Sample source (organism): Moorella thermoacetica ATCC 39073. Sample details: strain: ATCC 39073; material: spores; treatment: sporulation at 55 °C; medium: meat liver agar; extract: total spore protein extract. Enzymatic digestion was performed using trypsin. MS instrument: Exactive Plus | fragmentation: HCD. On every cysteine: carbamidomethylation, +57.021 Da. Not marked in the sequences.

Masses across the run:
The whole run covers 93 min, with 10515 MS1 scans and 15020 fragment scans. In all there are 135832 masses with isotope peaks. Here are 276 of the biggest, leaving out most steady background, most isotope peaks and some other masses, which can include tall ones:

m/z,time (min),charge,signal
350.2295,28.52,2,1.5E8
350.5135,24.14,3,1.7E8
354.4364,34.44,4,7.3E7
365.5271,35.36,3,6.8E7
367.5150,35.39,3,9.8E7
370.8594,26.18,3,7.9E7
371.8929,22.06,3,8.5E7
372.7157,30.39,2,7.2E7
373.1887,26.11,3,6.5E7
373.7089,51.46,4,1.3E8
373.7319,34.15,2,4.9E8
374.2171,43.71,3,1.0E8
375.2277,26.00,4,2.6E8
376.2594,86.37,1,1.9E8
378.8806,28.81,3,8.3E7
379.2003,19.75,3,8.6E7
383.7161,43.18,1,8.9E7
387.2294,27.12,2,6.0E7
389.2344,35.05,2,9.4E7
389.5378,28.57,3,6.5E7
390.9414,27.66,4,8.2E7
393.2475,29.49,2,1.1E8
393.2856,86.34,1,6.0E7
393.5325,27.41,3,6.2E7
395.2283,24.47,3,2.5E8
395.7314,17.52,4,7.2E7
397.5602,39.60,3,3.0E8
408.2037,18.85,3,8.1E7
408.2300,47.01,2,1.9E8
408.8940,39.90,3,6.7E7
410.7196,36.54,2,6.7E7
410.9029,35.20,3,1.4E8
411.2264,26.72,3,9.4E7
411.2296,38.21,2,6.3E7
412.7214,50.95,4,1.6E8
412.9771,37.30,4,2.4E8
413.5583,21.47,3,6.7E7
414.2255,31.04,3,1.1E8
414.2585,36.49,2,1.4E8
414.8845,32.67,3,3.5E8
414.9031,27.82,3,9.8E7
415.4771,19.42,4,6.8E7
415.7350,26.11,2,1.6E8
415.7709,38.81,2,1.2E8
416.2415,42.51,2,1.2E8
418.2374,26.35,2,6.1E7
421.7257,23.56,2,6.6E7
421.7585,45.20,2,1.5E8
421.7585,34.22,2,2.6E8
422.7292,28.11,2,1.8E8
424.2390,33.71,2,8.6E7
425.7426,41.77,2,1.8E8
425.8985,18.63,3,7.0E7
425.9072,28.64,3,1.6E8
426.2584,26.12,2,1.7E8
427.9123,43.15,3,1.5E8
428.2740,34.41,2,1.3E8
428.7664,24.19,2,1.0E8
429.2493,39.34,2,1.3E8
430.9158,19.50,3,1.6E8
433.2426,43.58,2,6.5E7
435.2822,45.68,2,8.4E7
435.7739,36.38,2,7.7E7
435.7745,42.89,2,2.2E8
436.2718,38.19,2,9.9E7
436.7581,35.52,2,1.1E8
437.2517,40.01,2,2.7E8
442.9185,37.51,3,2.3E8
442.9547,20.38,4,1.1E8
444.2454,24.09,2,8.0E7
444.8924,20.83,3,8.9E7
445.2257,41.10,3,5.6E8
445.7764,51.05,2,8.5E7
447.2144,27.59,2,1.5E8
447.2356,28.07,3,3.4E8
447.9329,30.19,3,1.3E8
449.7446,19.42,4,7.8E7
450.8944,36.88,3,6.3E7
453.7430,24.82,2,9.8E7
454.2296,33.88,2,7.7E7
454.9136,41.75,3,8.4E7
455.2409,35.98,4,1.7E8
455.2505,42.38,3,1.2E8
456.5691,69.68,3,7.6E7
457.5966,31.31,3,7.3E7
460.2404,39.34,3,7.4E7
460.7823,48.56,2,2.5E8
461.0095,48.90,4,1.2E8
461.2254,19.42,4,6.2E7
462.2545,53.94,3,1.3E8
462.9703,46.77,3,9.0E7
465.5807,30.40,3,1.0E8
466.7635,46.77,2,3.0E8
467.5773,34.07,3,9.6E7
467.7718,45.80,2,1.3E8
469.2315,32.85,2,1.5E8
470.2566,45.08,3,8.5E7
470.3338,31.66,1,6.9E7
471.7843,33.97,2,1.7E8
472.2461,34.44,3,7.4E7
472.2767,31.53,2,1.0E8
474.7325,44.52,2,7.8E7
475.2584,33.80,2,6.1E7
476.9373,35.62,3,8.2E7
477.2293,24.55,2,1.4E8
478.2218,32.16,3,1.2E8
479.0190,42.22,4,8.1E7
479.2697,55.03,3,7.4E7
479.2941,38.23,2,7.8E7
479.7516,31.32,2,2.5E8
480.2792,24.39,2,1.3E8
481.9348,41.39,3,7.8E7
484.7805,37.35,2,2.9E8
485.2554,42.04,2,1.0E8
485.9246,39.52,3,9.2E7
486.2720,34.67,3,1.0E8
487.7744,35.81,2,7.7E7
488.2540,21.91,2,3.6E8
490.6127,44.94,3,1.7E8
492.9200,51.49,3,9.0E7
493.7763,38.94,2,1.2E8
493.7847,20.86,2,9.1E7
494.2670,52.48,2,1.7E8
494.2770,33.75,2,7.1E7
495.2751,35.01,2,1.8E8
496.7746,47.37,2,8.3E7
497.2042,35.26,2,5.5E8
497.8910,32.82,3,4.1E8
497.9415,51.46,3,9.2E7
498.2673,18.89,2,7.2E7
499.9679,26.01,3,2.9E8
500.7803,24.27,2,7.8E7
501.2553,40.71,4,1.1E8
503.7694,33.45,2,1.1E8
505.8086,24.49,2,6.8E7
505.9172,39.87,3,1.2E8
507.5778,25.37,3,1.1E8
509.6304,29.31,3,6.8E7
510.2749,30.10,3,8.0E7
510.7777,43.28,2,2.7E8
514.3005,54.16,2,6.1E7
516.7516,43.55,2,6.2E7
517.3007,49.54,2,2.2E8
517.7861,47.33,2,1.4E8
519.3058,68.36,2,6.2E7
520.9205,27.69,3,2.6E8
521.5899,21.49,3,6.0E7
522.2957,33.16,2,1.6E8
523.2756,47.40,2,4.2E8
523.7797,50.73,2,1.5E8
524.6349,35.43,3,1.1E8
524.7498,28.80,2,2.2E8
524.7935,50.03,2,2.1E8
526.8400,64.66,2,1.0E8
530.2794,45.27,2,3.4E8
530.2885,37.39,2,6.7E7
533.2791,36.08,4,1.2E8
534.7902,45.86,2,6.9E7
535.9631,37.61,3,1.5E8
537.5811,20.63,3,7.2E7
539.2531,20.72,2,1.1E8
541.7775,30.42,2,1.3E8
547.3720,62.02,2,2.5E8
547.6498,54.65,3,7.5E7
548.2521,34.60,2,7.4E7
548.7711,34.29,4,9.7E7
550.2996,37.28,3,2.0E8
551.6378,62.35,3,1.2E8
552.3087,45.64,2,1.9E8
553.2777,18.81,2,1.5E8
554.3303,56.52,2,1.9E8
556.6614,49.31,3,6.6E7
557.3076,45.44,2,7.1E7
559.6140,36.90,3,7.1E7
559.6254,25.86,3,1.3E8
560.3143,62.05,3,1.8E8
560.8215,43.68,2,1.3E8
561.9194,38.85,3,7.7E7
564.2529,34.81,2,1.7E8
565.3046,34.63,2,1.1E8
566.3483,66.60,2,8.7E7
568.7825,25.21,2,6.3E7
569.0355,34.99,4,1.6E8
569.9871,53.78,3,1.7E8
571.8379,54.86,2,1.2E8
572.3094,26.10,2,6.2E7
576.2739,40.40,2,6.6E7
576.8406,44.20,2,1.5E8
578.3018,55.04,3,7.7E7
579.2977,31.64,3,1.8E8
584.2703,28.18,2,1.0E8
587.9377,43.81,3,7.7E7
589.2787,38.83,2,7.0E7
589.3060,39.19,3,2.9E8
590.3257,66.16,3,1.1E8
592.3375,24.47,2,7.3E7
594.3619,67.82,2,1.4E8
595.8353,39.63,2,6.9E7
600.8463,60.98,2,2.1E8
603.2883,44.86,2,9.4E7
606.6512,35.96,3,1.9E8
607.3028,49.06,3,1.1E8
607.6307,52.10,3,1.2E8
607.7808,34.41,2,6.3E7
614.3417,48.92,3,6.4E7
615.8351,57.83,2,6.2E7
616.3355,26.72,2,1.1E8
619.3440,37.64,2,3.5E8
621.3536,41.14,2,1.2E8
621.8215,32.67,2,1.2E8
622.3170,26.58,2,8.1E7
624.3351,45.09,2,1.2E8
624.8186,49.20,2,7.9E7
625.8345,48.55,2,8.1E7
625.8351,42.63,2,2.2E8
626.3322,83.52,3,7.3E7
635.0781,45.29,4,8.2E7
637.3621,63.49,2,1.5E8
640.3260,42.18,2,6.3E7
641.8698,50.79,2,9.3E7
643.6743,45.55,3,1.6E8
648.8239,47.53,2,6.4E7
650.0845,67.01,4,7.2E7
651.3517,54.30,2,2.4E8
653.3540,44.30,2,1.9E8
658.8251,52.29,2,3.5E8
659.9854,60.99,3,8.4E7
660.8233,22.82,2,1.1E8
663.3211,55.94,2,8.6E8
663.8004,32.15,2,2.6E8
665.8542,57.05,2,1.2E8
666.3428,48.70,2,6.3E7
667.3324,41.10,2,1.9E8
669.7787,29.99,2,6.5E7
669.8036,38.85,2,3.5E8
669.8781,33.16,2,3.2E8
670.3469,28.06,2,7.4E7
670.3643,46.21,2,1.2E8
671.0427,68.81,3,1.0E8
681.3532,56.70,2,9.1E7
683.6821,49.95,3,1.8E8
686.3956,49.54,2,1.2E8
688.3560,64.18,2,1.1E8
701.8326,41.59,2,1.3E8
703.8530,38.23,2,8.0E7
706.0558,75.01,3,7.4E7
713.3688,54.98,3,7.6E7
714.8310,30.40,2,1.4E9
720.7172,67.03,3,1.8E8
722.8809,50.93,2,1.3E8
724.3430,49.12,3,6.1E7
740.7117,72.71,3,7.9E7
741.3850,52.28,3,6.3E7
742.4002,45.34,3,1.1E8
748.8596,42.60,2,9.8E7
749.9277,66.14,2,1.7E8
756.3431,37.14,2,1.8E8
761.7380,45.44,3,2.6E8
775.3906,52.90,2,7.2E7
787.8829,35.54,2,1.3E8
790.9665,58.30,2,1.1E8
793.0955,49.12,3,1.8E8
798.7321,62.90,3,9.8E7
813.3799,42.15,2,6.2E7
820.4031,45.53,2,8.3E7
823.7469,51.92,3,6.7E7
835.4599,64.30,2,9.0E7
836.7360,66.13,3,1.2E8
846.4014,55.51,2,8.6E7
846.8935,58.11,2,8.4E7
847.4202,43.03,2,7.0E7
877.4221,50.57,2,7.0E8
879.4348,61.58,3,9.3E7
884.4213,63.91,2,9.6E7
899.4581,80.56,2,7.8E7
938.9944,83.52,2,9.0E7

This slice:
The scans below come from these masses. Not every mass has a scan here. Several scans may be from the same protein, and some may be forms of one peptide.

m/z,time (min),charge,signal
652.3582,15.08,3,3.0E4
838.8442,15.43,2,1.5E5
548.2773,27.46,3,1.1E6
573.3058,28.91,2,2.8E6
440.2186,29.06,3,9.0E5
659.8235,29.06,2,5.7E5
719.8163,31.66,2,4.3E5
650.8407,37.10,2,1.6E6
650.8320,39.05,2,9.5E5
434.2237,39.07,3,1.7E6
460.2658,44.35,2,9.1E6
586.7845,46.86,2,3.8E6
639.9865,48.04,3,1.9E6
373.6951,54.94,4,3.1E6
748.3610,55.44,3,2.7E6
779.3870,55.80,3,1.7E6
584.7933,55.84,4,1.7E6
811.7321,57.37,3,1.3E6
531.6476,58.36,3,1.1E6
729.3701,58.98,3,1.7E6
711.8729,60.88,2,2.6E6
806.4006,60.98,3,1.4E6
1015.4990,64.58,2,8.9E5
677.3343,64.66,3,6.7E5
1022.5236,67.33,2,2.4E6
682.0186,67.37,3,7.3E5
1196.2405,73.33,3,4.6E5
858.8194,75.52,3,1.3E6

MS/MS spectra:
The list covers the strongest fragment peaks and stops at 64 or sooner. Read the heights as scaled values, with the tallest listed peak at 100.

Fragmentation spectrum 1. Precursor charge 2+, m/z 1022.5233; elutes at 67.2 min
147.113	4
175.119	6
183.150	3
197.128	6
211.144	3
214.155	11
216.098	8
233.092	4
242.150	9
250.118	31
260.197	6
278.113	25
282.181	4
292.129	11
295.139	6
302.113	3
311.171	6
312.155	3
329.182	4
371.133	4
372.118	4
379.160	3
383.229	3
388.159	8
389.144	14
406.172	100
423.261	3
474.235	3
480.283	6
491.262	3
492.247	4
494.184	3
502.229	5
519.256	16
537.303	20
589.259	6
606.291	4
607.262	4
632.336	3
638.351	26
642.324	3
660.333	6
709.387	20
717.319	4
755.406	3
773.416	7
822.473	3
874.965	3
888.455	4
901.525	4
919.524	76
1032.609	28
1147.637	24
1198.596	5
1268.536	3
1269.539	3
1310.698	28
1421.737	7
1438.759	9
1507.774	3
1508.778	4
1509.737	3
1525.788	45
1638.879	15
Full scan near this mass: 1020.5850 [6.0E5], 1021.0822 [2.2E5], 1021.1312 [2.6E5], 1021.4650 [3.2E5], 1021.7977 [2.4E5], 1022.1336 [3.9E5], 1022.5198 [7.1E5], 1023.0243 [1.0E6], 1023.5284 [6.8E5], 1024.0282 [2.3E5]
Identified fragments: 147.113 y1 +K, 260.197 y2 +L, 423.261 y3 +Y, 480.283 y4 +G, 537.303 y5 +G, 638.351 y6 +T, 709.387 y7 +A, 822.473 y8 +L, 919.524 y9 +P, 1032.609 y10 +L, 1147.637 y11 +D, 1310.698 y12 +Y, 1438.759 y13 +Q, 1525.788 y14 +S, 1638.879 y15 +I, 278.113 b2 +NY, 406.172 b3 +Q, 519.256 b4 +I, 606.291 b5 +S, 1421.737 y13-NH3, 1507.774 y14-H2O, 874.965 y16-H2O++, 388.159 b3-H2O, 389.144 b3-NH3, 502.229 b4-NH3, 589.259 b5-NH3, 717.319 b6-NH3, 250.118 a2, 491.262 a4, 183.150 internal-LP-CO, 211.144 internal-LP, 214.155 internal-QI-CO, 216.098 internal-SQ, 242.150 internal-QI, 282.181 internal-PLA, 292.129 internal-YQ, 311.171 internal-QIS-H2O, 329.182 internal-QIS, 379.160 internal-SQY, 383.229 internal-PLAT, 492.247 internal-YQIS, 1508.778 y14-H2O iso1
Proposed sequence: NYQISQYDLPLATGGYLK [firm]

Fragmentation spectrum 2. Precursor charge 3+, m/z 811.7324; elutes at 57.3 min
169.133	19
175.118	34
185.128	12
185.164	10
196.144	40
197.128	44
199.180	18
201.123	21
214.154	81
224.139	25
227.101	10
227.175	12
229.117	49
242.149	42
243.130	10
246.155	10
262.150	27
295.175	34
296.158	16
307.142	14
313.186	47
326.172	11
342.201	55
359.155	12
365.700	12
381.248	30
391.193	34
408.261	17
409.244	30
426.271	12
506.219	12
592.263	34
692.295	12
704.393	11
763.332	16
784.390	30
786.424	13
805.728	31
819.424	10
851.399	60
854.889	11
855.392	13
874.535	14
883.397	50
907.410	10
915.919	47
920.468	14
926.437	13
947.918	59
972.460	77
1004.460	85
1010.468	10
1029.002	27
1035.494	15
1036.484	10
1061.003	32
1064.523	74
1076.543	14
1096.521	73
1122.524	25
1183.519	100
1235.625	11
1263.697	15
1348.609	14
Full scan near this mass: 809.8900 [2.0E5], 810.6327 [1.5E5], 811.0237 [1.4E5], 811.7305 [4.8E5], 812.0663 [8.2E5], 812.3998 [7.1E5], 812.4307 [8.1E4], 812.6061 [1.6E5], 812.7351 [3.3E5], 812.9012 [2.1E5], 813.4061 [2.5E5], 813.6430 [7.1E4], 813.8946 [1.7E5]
Identified fragments: 175.118 y1 +R, 262.150 y2 +S, 391.193 y3 +E, 506.219 y4 +D, 692.295 y5 +W, 763.332 y6 +A, 854.889 y15++, 883.397 y16++ +G, 947.918 y17++ +E, 1004.460 y18++ +L, 1061.003 y19++ +I, 1096.521 y20++ +A, 242.149 b2 +QI, 313.186 b3 +A, 426.271 b4 +I, 851.399 y16-CH4SO++, 915.919 y17-CH4SO++, 972.460 y18-CH4SO++, 1029.002 y19-CH4SO++, 1064.523 y20-CH4SO++, 224.139 b2-H2O, 295.175 b3-H2O, 296.158 b3-NH3, 408.261 b4-H2O, 409.244 b4-NH3, 214.154 a2, 805.728 precursor-H2O+++, 185.128 internal-IA, 199.180 internal-IL-CO, 201.123 internal-VE-CO, 227.175 internal-IL, 229.117 internal-VE, 855.392 y15++ iso1
Proposed sequence: QIAILEGGGRVEQATM[+15.9949]AWDESR [firm]

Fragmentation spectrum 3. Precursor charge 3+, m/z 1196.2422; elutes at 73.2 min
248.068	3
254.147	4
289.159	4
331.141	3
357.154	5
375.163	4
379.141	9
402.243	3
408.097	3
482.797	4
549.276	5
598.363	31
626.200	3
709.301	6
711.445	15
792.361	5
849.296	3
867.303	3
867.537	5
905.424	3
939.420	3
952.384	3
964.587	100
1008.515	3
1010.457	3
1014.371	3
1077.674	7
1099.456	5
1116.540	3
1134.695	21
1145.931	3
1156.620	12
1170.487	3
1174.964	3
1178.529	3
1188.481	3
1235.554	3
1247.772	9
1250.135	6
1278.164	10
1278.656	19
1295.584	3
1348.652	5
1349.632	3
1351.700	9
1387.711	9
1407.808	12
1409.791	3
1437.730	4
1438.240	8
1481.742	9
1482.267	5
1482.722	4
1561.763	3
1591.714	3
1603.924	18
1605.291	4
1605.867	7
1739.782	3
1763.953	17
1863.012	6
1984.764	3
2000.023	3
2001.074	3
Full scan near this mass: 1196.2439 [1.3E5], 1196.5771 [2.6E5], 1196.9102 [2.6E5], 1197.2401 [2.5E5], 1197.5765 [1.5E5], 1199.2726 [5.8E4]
Identified fragments: 289.159 y2 +NR, 402.243 y3 +I, 598.363 y5 +PV, 711.445 y6 +L, 867.537 y8 +GV, 964.587 y9 +P, 482.797 y9++, 1077.674 y10 +L, 1134.695 y11 +G, 1247.772 y12 +L, 1407.808 y13 +C, 1603.924 y15 +PV, 1763.953 y16 +C, 1863.012 y17 +V, 1156.620 y21++, 1278.164 y24++ +GGE, 1351.700 y25++ +F, 1437.730 y27++ +TA, 379.141 b3 +AFC, 626.200 b5 +SC, 867.303 b8-H2O, 1014.371 b9-H2O, 248.068 internal-CS, 254.147 internal-PGV, 331.141 internal-CLG, 357.154 internal-VCP, 408.097 internal-CSC, 549.276 internal-PNTHV, 709.301 internal-PNTHVC, 1278.656 y24++ iso1, 1438.240 y27++ iso1
Proposed sequence: AFCSCSTAFGGEPNTHVCPVCLGLPGVLPVINR [firm]

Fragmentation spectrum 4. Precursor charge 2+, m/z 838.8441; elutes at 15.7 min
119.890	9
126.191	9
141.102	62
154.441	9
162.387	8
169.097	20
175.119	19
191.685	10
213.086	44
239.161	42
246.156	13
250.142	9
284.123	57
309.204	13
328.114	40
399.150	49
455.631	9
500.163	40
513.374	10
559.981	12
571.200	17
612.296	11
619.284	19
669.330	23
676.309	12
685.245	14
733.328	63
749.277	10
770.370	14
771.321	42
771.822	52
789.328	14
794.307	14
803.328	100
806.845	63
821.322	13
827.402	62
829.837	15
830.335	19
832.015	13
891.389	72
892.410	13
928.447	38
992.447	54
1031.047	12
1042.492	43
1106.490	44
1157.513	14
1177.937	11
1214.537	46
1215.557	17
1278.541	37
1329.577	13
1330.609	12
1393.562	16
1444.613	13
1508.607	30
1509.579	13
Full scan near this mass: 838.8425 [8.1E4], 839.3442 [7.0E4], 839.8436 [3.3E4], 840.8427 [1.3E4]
Identified fragments: 175.119 y1 +R, 246.156 y2 +A, 619.284 y5 +PEM[+15.9949], 676.309 y6 +G, 733.328 y7 +G, 891.389 y9 +GT, 992.447 y10 +T, 1106.490 y11 +N, 1278.541 y13 +GD, 1393.562 y14 +D, 1508.607 y15 +D, 803.328 y16++ +P, 169.097 b2 +AP, 284.123 b3 +D, 399.150 b4 +D, 571.200 b6 +GD, 685.245 b7 +N, 669.330 y7-CH4SO, 827.402 y9-CH4SO, 928.447 y10-CH4SO, 1042.492 y11-CH4SO, 1157.513 y12-CH4SO, 1214.537 y13-CH4SO, 141.102 a2, 806.845 precursor-CH4SO++, 829.837 precursor-H2O++, 830.335 precursor-NH3++, 213.086 internal-PD, 328.114 internal-PDD, 500.163 internal-PDDGD
Proposed sequence: APDDGDNTGTGGPEM[+15.9949]AR [firm]

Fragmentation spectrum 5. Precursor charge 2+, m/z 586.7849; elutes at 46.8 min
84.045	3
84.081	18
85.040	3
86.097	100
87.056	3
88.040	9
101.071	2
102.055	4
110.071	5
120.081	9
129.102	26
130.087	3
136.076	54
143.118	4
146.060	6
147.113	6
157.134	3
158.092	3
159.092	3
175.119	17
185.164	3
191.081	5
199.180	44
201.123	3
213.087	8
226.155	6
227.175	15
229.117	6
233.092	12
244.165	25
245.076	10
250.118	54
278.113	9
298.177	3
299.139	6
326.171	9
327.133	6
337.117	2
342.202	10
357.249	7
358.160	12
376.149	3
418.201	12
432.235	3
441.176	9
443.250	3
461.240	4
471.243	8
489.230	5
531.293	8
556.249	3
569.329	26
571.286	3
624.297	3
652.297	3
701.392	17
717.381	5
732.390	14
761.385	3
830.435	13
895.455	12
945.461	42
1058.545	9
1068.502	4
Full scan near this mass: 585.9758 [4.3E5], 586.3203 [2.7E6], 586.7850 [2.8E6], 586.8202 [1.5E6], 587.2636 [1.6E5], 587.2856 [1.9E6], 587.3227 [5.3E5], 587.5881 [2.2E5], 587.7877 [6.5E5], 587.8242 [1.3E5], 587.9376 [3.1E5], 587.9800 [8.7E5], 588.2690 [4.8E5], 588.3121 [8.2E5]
Identified fragments: 147.113 y1 +K, 244.165 y2 +P, 357.249 y3 +L, 569.329 y5 +PD, 732.390 y6 +Y, 895.455 y7 +Y, 278.113 b2 +NY, 441.176 b3 +Y, 129.102 y1-H2O, 130.087 y1-NH3, 226.155 y2-H2O, 87.056 a1, 250.118 a2, 201.123 internal-DL-CO, 213.087 internal-PD, 229.117 internal-DL, 299.139 internal-YY-CO, 326.171 internal-PDL, 327.133 internal-YY, 376.149 internal-YPD, 489.230 internal-YPDL, 84.081 imm. K-NH3, 86.097 imm. L/I, 88.040 imm. D, 136.076 imm. Y
Proposed sequence: NYYYPDLPK [firm]
Probably mixed in: ILDEIGIGGER (2+, m/z 586.32): 175.119 y1, 227.175 b2, 342.202 b3, 418.201 y4, 471.243 b4, 701.392 y7, 830.435 y8, 945.461 y9, 1058.545 y10

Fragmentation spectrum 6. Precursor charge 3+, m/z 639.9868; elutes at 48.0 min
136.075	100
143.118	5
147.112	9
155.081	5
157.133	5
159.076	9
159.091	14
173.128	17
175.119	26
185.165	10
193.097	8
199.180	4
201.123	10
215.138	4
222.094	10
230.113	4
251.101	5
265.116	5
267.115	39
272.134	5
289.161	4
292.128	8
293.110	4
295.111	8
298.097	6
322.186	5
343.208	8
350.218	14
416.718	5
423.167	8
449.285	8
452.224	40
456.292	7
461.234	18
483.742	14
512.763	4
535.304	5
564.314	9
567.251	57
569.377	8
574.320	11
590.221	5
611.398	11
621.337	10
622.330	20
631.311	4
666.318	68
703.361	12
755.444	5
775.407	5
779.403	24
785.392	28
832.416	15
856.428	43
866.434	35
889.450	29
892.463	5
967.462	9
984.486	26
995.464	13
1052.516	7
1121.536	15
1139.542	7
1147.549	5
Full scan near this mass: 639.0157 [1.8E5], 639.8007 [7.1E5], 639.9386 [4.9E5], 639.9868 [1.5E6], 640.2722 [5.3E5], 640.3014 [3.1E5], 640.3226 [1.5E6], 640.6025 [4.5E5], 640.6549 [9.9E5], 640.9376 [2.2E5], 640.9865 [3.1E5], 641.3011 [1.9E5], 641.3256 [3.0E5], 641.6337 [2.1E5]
Identified fragments: 175.119 y1 +R, 289.161 y2 +N, 452.224 y3 +Y, 567.251 y4 +D, 666.318 y5 +V, 779.403 y6 +L, 866.434 y7 +S, 350.218 b3 +LVH, 449.285 b4 +V, 564.314 b5 +D, 621.337 b6 +G, 775.407 b8 +PG, 416.718 b9++ +G, 889.450 b10 +G, 1052.516 b11 +Y, 1139.542 b12 +S, 272.134 y2-NH3, 1121.536 b12-H2O, 185.165 a2, 155.081 internal-GP, 173.128 internal-SL-CO, 201.123 internal-SL, 251.101 internal-YS, 136.075 imm. Y
Proposed sequence: LVHVDGPGGGYSLVDYNR [firm]

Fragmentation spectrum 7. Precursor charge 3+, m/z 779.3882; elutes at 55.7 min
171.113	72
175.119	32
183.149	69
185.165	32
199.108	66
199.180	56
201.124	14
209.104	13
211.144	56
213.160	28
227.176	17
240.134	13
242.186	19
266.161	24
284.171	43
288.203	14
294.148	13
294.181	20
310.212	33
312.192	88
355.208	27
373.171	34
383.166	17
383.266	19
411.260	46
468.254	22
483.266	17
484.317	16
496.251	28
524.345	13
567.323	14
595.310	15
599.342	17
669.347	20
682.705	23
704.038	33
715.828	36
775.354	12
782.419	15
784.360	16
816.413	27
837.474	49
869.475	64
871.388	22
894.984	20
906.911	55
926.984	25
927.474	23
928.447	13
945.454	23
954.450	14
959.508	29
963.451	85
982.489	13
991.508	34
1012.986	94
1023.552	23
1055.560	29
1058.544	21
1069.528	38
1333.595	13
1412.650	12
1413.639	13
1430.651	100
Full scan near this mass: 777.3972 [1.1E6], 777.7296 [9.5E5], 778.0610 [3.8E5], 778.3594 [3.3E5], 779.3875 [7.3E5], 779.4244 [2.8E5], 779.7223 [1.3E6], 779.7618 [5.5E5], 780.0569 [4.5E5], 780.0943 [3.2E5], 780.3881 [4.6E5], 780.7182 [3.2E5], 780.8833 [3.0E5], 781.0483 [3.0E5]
Identified fragments: 284.171 y2 +HK, 355.208 y3 +A, 483.266 y4 +Q, 669.347 y5 +W, 816.413 y6 +F, 945.454 y7 +E, 1058.544 y8 +I, 1333.595 y10 +CD, 1430.651 y11 +P, 715.828 y11++, 784.360 y12++ +H, 871.388 y14++ +SS, 906.911 y15++ +A, 963.451 y16++ +L, 1012.986 y17++ +V, 1069.528 y18++ +I, 199.108 b2 +TP, 312.192 b3 +I, 411.260 b4 +V, 524.345 b5 +L, 266.161 y2-H2O, 1412.650 y11-H2O, 1413.639 y11-NH3, 775.354 y12-H2O++, 954.450 y16-H2O++, 294.181 b3-H2O, 171.113 a2, 383.266 a4, 183.149 internal-PI-CO, 185.165 internal-IV-CO, 209.104 internal-AH, 211.144 internal-PI, 213.160 internal-IV, 310.212 internal-PIV, 383.166 internal-ASSH
Proposed sequence: TPIVLASSHPCDIEFWQAHK [firm]

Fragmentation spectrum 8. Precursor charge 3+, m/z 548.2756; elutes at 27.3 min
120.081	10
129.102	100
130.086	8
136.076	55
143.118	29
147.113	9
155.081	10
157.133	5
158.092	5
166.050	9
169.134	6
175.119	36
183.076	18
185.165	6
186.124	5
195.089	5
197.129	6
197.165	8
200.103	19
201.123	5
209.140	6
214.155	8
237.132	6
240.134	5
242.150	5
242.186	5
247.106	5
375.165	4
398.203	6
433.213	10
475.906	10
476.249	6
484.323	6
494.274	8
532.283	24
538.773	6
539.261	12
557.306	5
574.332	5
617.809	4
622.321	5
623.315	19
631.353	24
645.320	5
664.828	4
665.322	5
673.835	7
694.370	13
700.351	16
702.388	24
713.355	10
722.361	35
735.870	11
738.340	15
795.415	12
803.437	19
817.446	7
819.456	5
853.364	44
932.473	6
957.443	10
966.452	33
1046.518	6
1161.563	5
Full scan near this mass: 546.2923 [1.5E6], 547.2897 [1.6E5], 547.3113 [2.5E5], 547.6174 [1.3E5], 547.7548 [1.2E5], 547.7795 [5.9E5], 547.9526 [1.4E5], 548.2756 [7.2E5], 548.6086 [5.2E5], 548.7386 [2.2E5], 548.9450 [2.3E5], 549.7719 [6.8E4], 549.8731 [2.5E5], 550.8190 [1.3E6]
Identified fragments: 175.119 y1 +R, 694.370 y5, 795.415 y6 +T, 932.473 y7 +H, 1046.518 y8 +N, 645.320 y10++ +KD, 673.835 y11++ +G, 722.361 y12++ +P, 200.103 b2 +AQ, 158.092 y1-NH3, 664.828 y11-H2O++, 665.322 y11-NH3++, 713.355 y12-H2O++, 183.076 b2-NH3, 398.203 internal-PGKD, 120.081 imm. F
Proposed sequence: AQPGKDNHTFLVCR [firm]

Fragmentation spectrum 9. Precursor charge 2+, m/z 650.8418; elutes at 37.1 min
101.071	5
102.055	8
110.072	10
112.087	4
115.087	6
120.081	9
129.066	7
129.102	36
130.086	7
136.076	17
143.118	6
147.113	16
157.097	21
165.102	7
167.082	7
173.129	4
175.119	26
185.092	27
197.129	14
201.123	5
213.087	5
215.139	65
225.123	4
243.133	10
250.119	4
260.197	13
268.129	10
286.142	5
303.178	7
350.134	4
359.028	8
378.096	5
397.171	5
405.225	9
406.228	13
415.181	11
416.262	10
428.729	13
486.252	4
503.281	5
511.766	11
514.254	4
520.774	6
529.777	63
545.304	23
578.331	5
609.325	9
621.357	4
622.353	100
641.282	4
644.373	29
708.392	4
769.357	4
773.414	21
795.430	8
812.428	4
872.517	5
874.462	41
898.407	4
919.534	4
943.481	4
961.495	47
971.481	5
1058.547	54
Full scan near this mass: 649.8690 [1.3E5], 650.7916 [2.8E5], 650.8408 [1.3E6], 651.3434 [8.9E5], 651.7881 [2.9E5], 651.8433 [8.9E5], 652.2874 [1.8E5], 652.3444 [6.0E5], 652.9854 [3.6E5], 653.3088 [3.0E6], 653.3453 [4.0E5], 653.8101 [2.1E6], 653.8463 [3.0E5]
Identified fragments: 175.119 y1 +R, 303.178 y2 +Q, 416.262 y3 +I, 545.304 y4 +E, 644.373 y5 +V, 773.414 y6 +E, 874.462 y7 +T, 961.495 y8 +S, 1058.547 y9 +P, 529.777 y9++, 243.133 b2 +EI, 428.729 y7-H2O++, 943.481 y8-H2O, 520.774 y9-H2O++, 225.123 b2-H2O, 102.055 a1, 215.139 a2, 157.097 internal-PS-CO, 167.082 internal-PS-H2O, 185.092 internal-PS, 268.129 internal-PST-H2O, 286.142 internal-PST, 415.181 internal-PSTE, 514.254 internal-PSTEV, 101.071 imm. Q, 112.087 imm. R-NH3
Proposed sequence: EIPSTEVEIQR [firm]

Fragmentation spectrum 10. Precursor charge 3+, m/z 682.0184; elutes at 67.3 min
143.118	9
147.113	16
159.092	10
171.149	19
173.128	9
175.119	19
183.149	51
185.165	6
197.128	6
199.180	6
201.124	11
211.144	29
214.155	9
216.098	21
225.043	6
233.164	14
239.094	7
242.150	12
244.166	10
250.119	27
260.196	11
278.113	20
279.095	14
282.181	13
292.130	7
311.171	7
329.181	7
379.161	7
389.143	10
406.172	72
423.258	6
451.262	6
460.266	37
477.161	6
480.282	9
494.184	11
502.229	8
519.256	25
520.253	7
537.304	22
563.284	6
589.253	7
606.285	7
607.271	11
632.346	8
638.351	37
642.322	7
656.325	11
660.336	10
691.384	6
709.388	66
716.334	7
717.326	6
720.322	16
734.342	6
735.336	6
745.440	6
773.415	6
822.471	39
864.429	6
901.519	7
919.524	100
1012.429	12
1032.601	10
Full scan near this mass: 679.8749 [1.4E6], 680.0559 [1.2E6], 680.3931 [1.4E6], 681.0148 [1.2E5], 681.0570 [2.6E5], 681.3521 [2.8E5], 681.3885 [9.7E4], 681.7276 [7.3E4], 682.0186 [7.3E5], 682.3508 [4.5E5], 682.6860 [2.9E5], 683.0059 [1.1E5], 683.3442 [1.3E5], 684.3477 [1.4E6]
Same neutral mass as scan 1, in a different charge state and at about the same time. Recurring here: scan 1's y3, y4, y5, y6, y7, y8, y9 and y10.
Identified fragments: 147.113 y1 +K, 260.196 y2 +L, 423.258 y3 +Y, 480.282 y4 +G, 537.304 y5 +G, 638.351 y6 +T, 709.388 y7 +A, 822.471 y8 +L, 919.524 y9 +P, 460.266 y9++, 1032.601 y10 +L, 278.113 b2 +NY, 406.172 b3 +Q, 519.256 b4 +I, 606.285 b5 +S, 734.342 b6 +Q, 1012.429 b8 +YD, 691.384 y7-H2O, 901.519 y9-H2O, 451.262 y9-H2O++, 389.143 b3-NH3, 502.229 b4-NH3, 716.334 b6-H2O, 717.326 b6-NH3, 250.119 a2, 173.128 internal-IS-CO, 183.149 internal-LP-CO, 201.124 internal-IS, 211.144 internal-LP, 214.155 internal-QI-CO, 216.098 internal-SQ, 242.150 internal-QI, 279.095 internal-YD, 282.181 internal-PLA, 292.130 internal-YQ, 311.171 internal-QIS-H2O, 329.181 internal-QIS, 379.161 internal-SQY, 494.184 internal-SQYD
Proposed sequence: NYQISQYDLPLATGGYLK [firm]

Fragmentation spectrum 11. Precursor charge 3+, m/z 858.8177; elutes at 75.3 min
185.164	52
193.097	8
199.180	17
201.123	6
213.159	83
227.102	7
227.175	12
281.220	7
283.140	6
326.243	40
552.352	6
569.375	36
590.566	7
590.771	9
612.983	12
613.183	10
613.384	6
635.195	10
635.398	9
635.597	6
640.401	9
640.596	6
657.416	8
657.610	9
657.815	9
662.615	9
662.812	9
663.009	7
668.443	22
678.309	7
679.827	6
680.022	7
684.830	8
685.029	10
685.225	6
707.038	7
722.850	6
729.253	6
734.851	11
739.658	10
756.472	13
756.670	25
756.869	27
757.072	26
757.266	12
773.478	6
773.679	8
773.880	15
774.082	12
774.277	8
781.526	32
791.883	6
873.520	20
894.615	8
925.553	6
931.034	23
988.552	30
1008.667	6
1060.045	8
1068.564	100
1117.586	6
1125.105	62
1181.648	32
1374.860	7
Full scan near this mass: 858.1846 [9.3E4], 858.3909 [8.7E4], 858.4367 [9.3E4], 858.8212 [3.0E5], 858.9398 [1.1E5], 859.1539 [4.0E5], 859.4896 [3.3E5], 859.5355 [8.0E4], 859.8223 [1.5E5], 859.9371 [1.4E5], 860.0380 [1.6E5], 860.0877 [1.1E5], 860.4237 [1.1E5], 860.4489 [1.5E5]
Identified fragments: 569.375 y5, 668.443 y6 +V, 781.526 y7 +I, 894.615 y8 +I, 873.520 y16++, 931.034 y17++ +D, 988.552 y18++ +D, 1068.564 y19++ +C, 1125.105 y20++ +L, 1181.648 y21++ +L, 213.159 b2 +VL, 326.243 b3 +L, 552.352 y5-NH3, 1060.045 y19-NH3++, 185.164 a2, 199.180 internal-LL-CO, 227.175 internal-LL, 283.140 internal-PAN
Proposed sequence: VLLLCDDNTRPTPANIIVPAILR [firm]

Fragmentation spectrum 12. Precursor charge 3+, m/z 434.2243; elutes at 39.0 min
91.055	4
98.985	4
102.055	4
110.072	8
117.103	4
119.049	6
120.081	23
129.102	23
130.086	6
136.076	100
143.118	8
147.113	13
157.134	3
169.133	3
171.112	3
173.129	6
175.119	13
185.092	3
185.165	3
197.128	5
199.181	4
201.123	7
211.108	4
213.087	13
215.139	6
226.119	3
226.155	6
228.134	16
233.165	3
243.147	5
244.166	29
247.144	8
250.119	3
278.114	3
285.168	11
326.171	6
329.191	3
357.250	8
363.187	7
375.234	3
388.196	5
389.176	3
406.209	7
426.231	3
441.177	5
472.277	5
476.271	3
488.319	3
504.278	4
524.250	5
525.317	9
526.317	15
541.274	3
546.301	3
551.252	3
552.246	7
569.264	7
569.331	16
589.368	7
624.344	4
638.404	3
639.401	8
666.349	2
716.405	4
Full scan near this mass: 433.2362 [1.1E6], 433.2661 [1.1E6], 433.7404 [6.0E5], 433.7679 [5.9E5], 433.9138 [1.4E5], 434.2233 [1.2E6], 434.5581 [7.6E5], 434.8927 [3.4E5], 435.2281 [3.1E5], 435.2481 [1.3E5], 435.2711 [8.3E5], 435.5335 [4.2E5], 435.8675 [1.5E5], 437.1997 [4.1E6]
Relative to scan 5, this peptide measures about 128.10 Da heavier. Recurring here: that scan's y1, y2, y3 and y5. Moved by the same mass: scan 5's b2 to 406.209 (b3 here).
Identified fragments: 147.113 y1 +K, 244.166 y2 +P, 357.250 y3 +L, 472.277 y4 +D, 569.331 y5 +P, 285.168 y5++, 243.147 b2 +KN, 406.209 b3 +Y, 129.102 y1-H2O, 130.086 y1-NH3, 226.155 y2-H2O, 226.119 b2-NH3, 388.196 b3-H2O, 552.246 b4-NH3, 185.092 internal-PD-CO, 213.087 internal-PD, 250.119 internal-NY-CO, 278.114 internal-NY, 326.171 internal-PDL, 441.177 internal-NYY, 136.076 imm. Y
Proposed sequence: KNYYYPDLPK [firm]

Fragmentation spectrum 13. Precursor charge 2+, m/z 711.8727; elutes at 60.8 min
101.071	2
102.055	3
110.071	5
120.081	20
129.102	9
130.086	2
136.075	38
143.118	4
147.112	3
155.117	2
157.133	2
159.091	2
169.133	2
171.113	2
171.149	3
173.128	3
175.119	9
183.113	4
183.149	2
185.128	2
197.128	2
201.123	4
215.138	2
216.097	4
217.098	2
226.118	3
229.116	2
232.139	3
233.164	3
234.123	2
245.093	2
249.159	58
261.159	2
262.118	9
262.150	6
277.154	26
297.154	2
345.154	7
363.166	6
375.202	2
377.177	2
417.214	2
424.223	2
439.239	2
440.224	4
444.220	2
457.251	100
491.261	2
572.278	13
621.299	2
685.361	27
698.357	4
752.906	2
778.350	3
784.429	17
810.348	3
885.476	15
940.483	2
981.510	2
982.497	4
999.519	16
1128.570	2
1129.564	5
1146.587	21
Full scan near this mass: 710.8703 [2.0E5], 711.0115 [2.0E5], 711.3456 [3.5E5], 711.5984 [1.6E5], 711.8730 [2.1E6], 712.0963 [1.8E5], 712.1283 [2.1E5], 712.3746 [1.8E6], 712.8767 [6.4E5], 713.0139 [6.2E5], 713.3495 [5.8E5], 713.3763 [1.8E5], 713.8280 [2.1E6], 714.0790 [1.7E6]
Identified fragments: 175.119 y1 +R, 232.139 y2 +G, 457.251 y4 +PQ, 572.278 y5 +D, 685.361 y6 +L, 784.429 y7 +V, 885.476 y8 +T, 999.519 y9 +N, 1146.587 y10 +F, 277.154 b2 +YI, 424.223 b3 +F, 439.239 y4-H2O, 440.224 y4-NH3, 981.510 y9-H2O, 982.497 y9-NH3, 491.261 y9-H2O++, 1128.570 y10-H2O, 1129.564 y10-NH3, 621.299 b5-H2O, 249.159 a2, 173.128 internal-TV-CO, 183.113 internal-TV-H2O, 201.123 internal-TV, 216.097 internal-NT, 226.118 internal-PQ, 229.116 internal-LD, 233.164 internal-IF-CO, 234.123 internal-FN-CO, 261.159 internal-IF, 262.118 internal-FN, 345.154 internal-FNT-H2O, 363.166 internal-FNT, 375.202 internal-IFN, 101.071 imm. Q, 120.081 imm. F, 136.075 imm. Y
Proposed sequence: YIFNTVLDPQGR [firm]

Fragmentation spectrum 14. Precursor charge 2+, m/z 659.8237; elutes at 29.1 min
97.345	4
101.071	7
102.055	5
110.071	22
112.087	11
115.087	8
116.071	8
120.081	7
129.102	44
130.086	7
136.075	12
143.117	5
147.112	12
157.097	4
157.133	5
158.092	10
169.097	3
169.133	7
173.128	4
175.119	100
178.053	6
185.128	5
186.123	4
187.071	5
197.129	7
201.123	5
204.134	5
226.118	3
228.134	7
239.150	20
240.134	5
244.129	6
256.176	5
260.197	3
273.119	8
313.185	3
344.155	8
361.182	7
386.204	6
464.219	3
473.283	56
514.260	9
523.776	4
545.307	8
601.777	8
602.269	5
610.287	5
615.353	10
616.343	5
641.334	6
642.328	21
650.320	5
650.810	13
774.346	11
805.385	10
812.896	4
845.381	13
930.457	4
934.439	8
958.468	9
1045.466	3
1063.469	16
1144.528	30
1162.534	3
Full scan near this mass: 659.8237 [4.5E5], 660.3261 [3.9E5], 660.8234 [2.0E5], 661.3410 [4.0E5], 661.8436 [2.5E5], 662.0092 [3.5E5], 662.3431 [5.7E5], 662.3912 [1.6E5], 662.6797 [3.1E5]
Identified fragments: 175.119 y1 +R, 361.182 y3 +AD, 545.307 y5 +AI, 805.385 y7 +ME, 934.439 y8 +E, 1063.469 y9 +E, 610.287 y10++ +R, 256.176 b2 +VR, 514.260 b4 +EE, 774.346 b6 +ME, 845.381 b7 +A, 958.468 b8 +I, 1144.528 b10 +AD, 158.092 y1-NH3, 273.119 y2-NH3, 344.155 y3-NH3, 1045.466 y9-H2O, 601.777 y10-NH3++, 239.150 b2-NH3, 650.810 precursor-H2O++, 157.133 internal-AI-CO, 185.128 internal-AI, 187.071 internal-AD, 102.055 imm. E, 112.087 imm. R-NH3
Proposed sequence: VREEMEAIADR [firm]

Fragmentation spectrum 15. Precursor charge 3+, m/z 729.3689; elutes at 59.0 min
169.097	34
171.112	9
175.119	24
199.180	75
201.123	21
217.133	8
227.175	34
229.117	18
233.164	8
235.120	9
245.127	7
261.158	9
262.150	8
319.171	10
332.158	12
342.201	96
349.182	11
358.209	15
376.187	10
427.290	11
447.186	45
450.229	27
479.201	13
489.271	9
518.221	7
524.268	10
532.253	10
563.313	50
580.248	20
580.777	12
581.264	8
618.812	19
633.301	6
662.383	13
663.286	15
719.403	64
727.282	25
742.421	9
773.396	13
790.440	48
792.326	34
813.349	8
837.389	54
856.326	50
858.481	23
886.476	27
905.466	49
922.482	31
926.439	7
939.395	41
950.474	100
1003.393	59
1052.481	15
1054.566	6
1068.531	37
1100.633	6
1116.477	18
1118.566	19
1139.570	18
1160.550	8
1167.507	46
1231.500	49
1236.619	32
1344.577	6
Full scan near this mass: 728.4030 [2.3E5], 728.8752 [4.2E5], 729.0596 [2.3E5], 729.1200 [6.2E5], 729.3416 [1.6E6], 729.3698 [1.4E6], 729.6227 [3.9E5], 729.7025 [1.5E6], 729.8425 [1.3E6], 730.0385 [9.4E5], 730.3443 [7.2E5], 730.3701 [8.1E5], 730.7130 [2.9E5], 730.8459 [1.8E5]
Identified fragments: 175.119 y1 +R, 262.150 y2 +S, 349.182 y3 +S, 450.229 y4 +T, 563.313 y5 +I, 662.383 y6 +V, 719.403 y7 +G, 790.440 y8 +A, 905.466 y9 +D, 1068.531 y10 +Y, 1139.570 y11 +A, 1236.619 y12 +P, 618.812 y12++, 532.253 b4, 633.301 b5 +T, 837.389 b7 +FG, 950.474 b8 +L, 524.268 b9++ +P, 1118.566 b10 +A, 245.127 y2-NH3, 332.158 y3-NH3, 773.396 b7-CH4SO, 886.476 b8-CH4SO, 1054.566 b10-CH4SO, 922.482 a8, 447.186 internal-PAYD, 518.221 internal-PAYDA
Proposed sequence: RLM[+15.9949]DTFGLPAYDAGVITSSR [firm]

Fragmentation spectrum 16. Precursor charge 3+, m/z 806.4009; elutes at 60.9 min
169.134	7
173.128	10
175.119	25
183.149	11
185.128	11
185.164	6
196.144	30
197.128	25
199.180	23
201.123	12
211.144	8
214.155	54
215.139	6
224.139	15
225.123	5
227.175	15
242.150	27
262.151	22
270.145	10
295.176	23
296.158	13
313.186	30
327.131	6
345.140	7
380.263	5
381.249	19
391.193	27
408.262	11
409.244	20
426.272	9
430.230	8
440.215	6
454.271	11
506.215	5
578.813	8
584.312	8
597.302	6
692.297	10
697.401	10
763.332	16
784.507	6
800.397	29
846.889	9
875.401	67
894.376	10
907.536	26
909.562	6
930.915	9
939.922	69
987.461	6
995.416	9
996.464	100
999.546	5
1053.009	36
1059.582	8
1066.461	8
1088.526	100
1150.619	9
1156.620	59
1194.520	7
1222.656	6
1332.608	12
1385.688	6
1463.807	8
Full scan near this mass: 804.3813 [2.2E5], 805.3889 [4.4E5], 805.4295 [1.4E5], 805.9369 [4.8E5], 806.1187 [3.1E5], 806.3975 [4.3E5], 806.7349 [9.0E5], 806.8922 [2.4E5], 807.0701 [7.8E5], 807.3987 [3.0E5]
Against scan 2, this peptide measures about 15.99 Da lighter. Recurring here: that scan's b3, b4, y1, y2, y3, y4, y5 and y6. Moved by the same mass, divided by the ion's charge: scan 2's y15++ to 846.889, y16++ to 875.401, y17++ to 939.922, y18++ to 996.464, y19++ to 1053.009.
Identified fragments: 175.119 y1 +R, 262.151 y2 +S, 391.193 y3 +E, 506.215 y4 +D, 692.297 y5 +W, 763.332 y6 +A, 894.376 y7 +M, 995.416 y8 +T, 1066.461 y9 +A, 1194.520 y10 +Q, 846.889 y15++, 875.401 y16++ +G, 939.922 y17++ +E, 996.464 y18++ +L, 1053.009 y19++ +I, 1088.526 y20++ +A, 242.150 b2 +QI, 313.186 b3 +A, 426.272 b4 +I, 930.915 y17-H2O++, 987.461 y18-H2O++, 224.139 b2-H2O, 225.123 b2-NH3, 295.176 b3-H2O, 296.158 b3-NH3, 408.262 b4-H2O, 409.244 b4-NH3, 214.155 a2, 800.397 precursor-H2O+++, 185.128 internal-IA, 199.180 internal-IL-CO, 227.175 internal-IL
Proposed sequence: QIAILEGGGRVEQATMAWDESR [firm]

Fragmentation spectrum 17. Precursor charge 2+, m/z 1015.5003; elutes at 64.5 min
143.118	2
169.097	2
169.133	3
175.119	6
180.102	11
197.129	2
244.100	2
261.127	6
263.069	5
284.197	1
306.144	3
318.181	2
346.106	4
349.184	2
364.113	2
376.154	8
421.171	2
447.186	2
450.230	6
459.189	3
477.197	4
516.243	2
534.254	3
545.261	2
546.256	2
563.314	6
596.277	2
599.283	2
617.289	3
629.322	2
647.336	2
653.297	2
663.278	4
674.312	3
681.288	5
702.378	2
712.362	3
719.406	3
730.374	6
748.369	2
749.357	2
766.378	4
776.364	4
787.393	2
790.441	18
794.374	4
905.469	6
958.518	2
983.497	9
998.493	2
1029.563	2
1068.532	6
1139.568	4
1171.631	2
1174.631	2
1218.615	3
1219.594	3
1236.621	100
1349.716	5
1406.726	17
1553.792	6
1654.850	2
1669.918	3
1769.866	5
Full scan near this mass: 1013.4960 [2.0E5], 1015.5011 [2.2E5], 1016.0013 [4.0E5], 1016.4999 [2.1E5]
Compared with scan 15, the neutral mass is about 156.10 Da lighter. Shared peaks include that scan's y4, y5, y7, y8, y9, y10, y11 and y12. Shifted by that mass: scan 15's b4 to 376.154 (b3 here), b5 to 477.197 (b4 here), b7 to 681.288 (b6 here), b8 to 794.374 (b7 here).
Identified fragments: 175.119 y1 +R, 349.184 y3 +SS, 450.230 y4 +T, 563.314 y5 +I, 719.406 y7 +GV, 790.441 y8 +A, 905.469 y9 +D, 1068.532 y10 +Y, 1139.568 y11 +A, 1236.621 y12 +P, 1349.716 y13 +L, 1406.726 y14 +G, 1553.792 y15 +F, 1654.850 y16 +T, 1769.866 y17 +D, 261.127 b2 +LM[+15.9949], 376.154 b3 +D, 477.197 b4 +T, 681.288 b6 +FG, 794.374 b7 +L, 702.378 y7-NH3, 1218.615 y12-H2O, 1219.594 y12-NH3, 197.129 b2-CH4SO, 459.189 b4-H2O, 617.289 b6-CH4SO, 663.278 b6-H2O, 730.374 b7-CH4SO, 776.364 b7-H2O, 653.297 a6, 766.378 a7, 983.497 precursor-CH4SO++, 169.097 internal-PA, 263.069 internal-M[+15.9949]D, 306.144 internal-TFG, 318.181 internal-FGL, 421.171 internal-DTFG, 447.186 internal-PAYD
Proposed sequence: LM[+15.9949]DTFGLPAYDAGVITSSR [firm]

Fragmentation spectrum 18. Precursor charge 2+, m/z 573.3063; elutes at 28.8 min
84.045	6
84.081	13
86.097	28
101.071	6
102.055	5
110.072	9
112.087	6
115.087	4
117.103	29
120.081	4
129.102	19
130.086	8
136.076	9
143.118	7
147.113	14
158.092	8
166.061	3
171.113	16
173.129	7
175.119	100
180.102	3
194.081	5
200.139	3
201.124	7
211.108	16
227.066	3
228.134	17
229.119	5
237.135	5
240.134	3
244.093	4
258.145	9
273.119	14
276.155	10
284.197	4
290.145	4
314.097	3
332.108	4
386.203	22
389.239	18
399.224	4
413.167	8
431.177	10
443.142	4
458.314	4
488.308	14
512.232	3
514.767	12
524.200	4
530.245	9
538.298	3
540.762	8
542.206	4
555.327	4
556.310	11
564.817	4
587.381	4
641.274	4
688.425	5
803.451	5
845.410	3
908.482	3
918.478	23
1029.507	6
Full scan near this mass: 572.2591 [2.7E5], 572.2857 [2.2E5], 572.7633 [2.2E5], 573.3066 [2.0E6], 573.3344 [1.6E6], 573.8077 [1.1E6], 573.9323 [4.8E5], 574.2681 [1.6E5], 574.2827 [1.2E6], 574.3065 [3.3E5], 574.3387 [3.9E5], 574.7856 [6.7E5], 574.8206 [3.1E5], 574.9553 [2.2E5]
Identified fragments: 147.113 y1 +K, 276.155 y2 +E, 389.239 y3 +I, 488.308 y4 +V, 587.381 y5 +V, 688.425 y6 +T, 803.451 y7 +D, 918.478 y8 +D, 228.134 b2 +VQ, 129.102 y1-H2O, 130.086 y1-NH3, 258.145 y2-H2O, 1029.507 y9-NH3, 514.767 y9-H2O++, 211.108 b2-NH3, 542.206 b5-NH3, 641.274 b6-NH3, 200.139 a2, 314.097 internal-DDT-H2O, 332.108 internal-DDT, 431.177 internal-DDTV, 84.045 imm. E-H2O, 84.081 imm. K-NH3, 86.097 imm. L/I, 101.071 imm. Q, 102.055 imm. E
Proposed sequence: VQDDTVVIEK [firm]

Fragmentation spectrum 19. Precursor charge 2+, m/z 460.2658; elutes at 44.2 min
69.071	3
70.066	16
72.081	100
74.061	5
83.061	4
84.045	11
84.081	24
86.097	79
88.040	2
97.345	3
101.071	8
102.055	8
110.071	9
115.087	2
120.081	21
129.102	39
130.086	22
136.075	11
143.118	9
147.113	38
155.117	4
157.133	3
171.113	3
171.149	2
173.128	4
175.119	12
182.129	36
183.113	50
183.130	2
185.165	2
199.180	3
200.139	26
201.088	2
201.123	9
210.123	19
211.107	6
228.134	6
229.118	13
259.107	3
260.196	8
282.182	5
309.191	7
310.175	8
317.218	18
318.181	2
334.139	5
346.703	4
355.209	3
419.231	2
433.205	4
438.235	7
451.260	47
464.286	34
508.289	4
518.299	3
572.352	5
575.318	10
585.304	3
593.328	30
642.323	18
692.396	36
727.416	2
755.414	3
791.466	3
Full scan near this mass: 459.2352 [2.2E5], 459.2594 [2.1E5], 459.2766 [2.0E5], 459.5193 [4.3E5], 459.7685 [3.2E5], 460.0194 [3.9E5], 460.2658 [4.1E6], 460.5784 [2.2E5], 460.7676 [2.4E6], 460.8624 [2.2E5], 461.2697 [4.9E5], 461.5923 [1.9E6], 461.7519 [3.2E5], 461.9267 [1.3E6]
Identified fragments: 147.113 y1 +K, 260.196 y2 +L, 317.218 y3 +G, 464.286 y4 +F, 593.328 y5 +E, 692.396 y6 +V, 346.703 y6++, 791.466 y7 +V, 228.134 b2 +QV, 129.102 y1-H2O, 130.086 y1-NH3, 575.318 y5-H2O, 210.123 b2-H2O, 211.107 b2-NH3, 309.191 b3-H2O, 310.175 b3-NH3, 438.235 b4-H2O, 585.304 b5-H2O, 642.323 b6-H2O, 755.414 b7-H2O, 101.071 a1, 200.139 a2, 451.260 precursor-H2O++, 143.118 internal-GL-CO, 171.113 internal-GL, 201.123 internal-VE-CO, 229.118 internal-VE, 318.181 internal-FGL, 334.139 internal-EFG, 433.205 internal-VEFG, 72.081 imm. V, 84.045 imm. E-H2O, 84.081 imm. K-NH3, 86.097 imm. L/I, 102.055 imm. E, 120.081 imm. F
Proposed sequence: QVVEFGLK [firm]

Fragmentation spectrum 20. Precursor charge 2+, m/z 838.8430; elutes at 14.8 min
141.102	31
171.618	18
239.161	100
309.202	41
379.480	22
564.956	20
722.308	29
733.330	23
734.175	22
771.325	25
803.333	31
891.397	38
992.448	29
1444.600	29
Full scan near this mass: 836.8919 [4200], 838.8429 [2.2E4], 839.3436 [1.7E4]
The same precursor as scan 4. Recurring here: scan 4's y7, y9, y10 and y16++.
Identified fragments: 733.330 y7, 891.397 y9 +GT, 992.448 y10 +T, 803.333 y16++, 1444.600 y15-CH4SO, 771.325 y16-CH4SO++, 141.102 a2
Proposed sequence: APDDGDNTGTGGPEM[+15.9949]AR [good]

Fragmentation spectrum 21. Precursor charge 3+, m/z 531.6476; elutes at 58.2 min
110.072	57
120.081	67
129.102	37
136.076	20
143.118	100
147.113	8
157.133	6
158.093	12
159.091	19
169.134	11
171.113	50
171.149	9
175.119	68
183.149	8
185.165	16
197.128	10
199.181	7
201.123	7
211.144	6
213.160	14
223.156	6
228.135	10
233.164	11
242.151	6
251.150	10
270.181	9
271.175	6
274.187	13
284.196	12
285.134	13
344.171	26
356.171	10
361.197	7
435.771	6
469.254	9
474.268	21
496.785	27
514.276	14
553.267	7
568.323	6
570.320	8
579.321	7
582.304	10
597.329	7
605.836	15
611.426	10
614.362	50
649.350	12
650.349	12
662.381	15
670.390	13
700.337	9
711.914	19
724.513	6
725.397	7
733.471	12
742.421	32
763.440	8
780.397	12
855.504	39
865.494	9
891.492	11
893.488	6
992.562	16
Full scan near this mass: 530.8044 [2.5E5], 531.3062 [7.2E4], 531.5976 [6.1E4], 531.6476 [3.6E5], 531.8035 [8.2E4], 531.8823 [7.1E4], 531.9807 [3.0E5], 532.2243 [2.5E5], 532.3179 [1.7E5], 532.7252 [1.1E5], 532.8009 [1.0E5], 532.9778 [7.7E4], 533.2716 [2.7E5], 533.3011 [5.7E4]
Identified fragments: 175.119 y1 +R, 614.362 y5, 742.421 y6 +Q, 855.504 y7 +L, 992.562 y8 +H, 496.785 y8++, 570.320 y9++ +F, 605.836 y10++ +A, 662.381 y11++ +L, 711.914 y12++ +V, 171.113 b2 +AV, 270.181 b3 +V, 158.093 y1-NH3, 271.175 y2-NH3, 597.329 y5-NH3, 725.397 y6-NH3, 143.118 a2, 185.165 internal-VL-CO, 213.160 internal-VL, 223.156 internal-HL-CO, 242.151 internal-LQ, 251.150 internal-HL, 284.196 internal-VLA, 285.134 internal-FH, 356.171 internal-AFH, 469.254 internal-LAFH, 110.072 imm. H, 120.081 imm. F
Proposed sequence: AVVLAFHLQPTQLR [firm]

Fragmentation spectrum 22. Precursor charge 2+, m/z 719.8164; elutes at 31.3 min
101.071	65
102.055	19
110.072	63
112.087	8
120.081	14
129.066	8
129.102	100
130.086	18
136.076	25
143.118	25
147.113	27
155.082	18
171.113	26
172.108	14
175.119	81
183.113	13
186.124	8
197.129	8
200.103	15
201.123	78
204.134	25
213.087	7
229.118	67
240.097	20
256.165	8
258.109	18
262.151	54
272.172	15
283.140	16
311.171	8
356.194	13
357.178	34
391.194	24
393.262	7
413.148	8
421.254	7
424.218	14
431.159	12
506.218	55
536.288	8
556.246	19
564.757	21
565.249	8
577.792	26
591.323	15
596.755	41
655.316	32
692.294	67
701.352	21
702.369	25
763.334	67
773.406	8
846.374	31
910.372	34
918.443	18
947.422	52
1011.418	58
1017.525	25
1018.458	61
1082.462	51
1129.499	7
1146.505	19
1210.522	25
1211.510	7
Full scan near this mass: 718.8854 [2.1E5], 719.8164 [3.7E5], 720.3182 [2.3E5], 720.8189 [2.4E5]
Compared with scan 2, the neutral mass is about 994.56 Da lighter. Recurring here: scan 2's y1, y2, y3, y4, y5 and y6.
Identified fragments: 175.119 y1 +R, 262.151 y2 +S, 391.194 y3 +E, 506.218 y4 +D, 692.294 y5 +W, 763.334 y6 +A, 910.372 y7 +M[+15.9949], 1011.418 y8 +T, 1082.462 y9 +A, 1210.522 y10 +Q, 229.118 b2 +VE, 357.178 b3 +Q, 846.374 y7-CH4SO, 947.422 y8-CH4SO, 1018.458 y9-CH4SO, 596.755 y10-H2O++, 201.123 a2, 172.108 internal-QA-CO, 200.103 internal-QA, 240.097 internal-EQ-H2O, 258.109 internal-EQ, 413.148 internal-WDE-H2O, 431.159 internal-WDE, 101.071 imm. Q, 102.055 imm. E, 112.087 imm. R-NH3
Proposed sequence: VEQATM[+15.9949]AWDESR [firm]

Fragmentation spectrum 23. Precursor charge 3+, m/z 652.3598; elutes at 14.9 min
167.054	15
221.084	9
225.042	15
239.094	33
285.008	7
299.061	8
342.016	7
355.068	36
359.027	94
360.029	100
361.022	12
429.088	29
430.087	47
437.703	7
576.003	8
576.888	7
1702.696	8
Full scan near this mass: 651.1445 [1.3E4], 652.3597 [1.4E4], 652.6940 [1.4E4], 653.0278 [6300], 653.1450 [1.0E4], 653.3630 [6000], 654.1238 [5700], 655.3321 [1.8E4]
Identified fragments: none
Proposed sequence: unknown

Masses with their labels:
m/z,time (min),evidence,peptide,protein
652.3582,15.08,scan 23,no label,-
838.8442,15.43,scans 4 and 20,APDDGDNTGTGGPEM[+15.9949]AR,Septum site-determining protein MinC (Q2RL18)
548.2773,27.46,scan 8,AQPGKDNHTFLVCR,Septum site-determining protein MinC (Q2RL18)
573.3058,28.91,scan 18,VQDDTVVIEK,Septum site-determining protein MinC (Q2RL18)
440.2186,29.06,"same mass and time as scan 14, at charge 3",VREEMEAIADR,Uncharacterized protein (Q2RKJ2)
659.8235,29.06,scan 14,VREEMEAIADR,Uncharacterized protein (Q2RKJ2)
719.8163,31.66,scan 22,VEQATM[+15.9949]AWDESR,gatB
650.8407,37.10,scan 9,EIPSTEVEIQR,Uncharacterized protein (Q2RKJ2)
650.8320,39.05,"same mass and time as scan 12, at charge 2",KNYYYPDLPK,gatB
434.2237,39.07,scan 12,KNYYYPDLPK,gatB
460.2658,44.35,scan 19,QVVEFGLK,gatB
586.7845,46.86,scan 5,NYYYPDLPK,gatB
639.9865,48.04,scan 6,LVHVDGPGGGYSLVDYNR,gatB
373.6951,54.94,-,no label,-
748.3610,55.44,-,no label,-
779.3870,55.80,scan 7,TPIVLASSHPCDIEFWQAHK,Uncharacterized protein (Q2RKJ2)
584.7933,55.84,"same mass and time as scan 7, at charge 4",TPIVLASSHPCDIEFWQAHK,Uncharacterized protein (Q2RKJ2)
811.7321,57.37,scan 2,QIAILEGGGRVEQATM[+15.9949]AWDESR,gatB
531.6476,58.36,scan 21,AVVLAFHLQPTQLR,Septum site-determining protein MinC (Q2RL18)
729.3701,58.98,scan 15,RLM[+15.9949]DTFGLPAYDAGVITSSR,gatB
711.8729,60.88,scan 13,YIFNTVLDPQGR,Uncharacterized protein (Q2RKJ2)
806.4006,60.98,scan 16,QIAILEGGGRVEQATMAWDESR,gatB
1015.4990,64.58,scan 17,LM[+15.9949]DTFGLPAYDAGVITSSR,gatB
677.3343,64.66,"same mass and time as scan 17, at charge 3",LM[+15.9949]DTFGLPAYDAGVITSSR,gatB
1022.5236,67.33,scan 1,NYQISQYDLPLATGGYLK,gatB
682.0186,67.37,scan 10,NYQISQYDLPLATGGYLK,gatB
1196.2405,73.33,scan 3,AFCSCSTAFGGEPNTHVCPVCLGLPGVLPVINR,gatB
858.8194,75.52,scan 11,VLLLCDDNTRPTPANIIVPAILR,Uncharacterized protein (Q2RKJ2)

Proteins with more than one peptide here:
- Scans 1, 2, 3, 5, 6, 10, 12, 15, 16, 17, 19 and 22: 10 peptides of Aspartyl/glutamyl-tRNA(Asn/Gln) amidotransferase subunit B (gatB, Q2RGY5). These scans cover residues 21-61, 79-106, 130-147, 235-256 and 306-325 of its 476 residues.
- Scans 4, 8, 18, 20 and 21: 4 peptides of Septum site-determining protein MinC (Moth_0541, Q2RL18). These scans cover residues 24-37, 89-102 and 110-136 of its 149 residues.
- Scans 7, 9, 11, 13 and 14: 5 peptides of Uncharacterized protein (Moth_0729, Q2RKJ2). These scans cover residues 34-44, 65-87, 218-228, 233-244 and 276-295 of its 427 residues.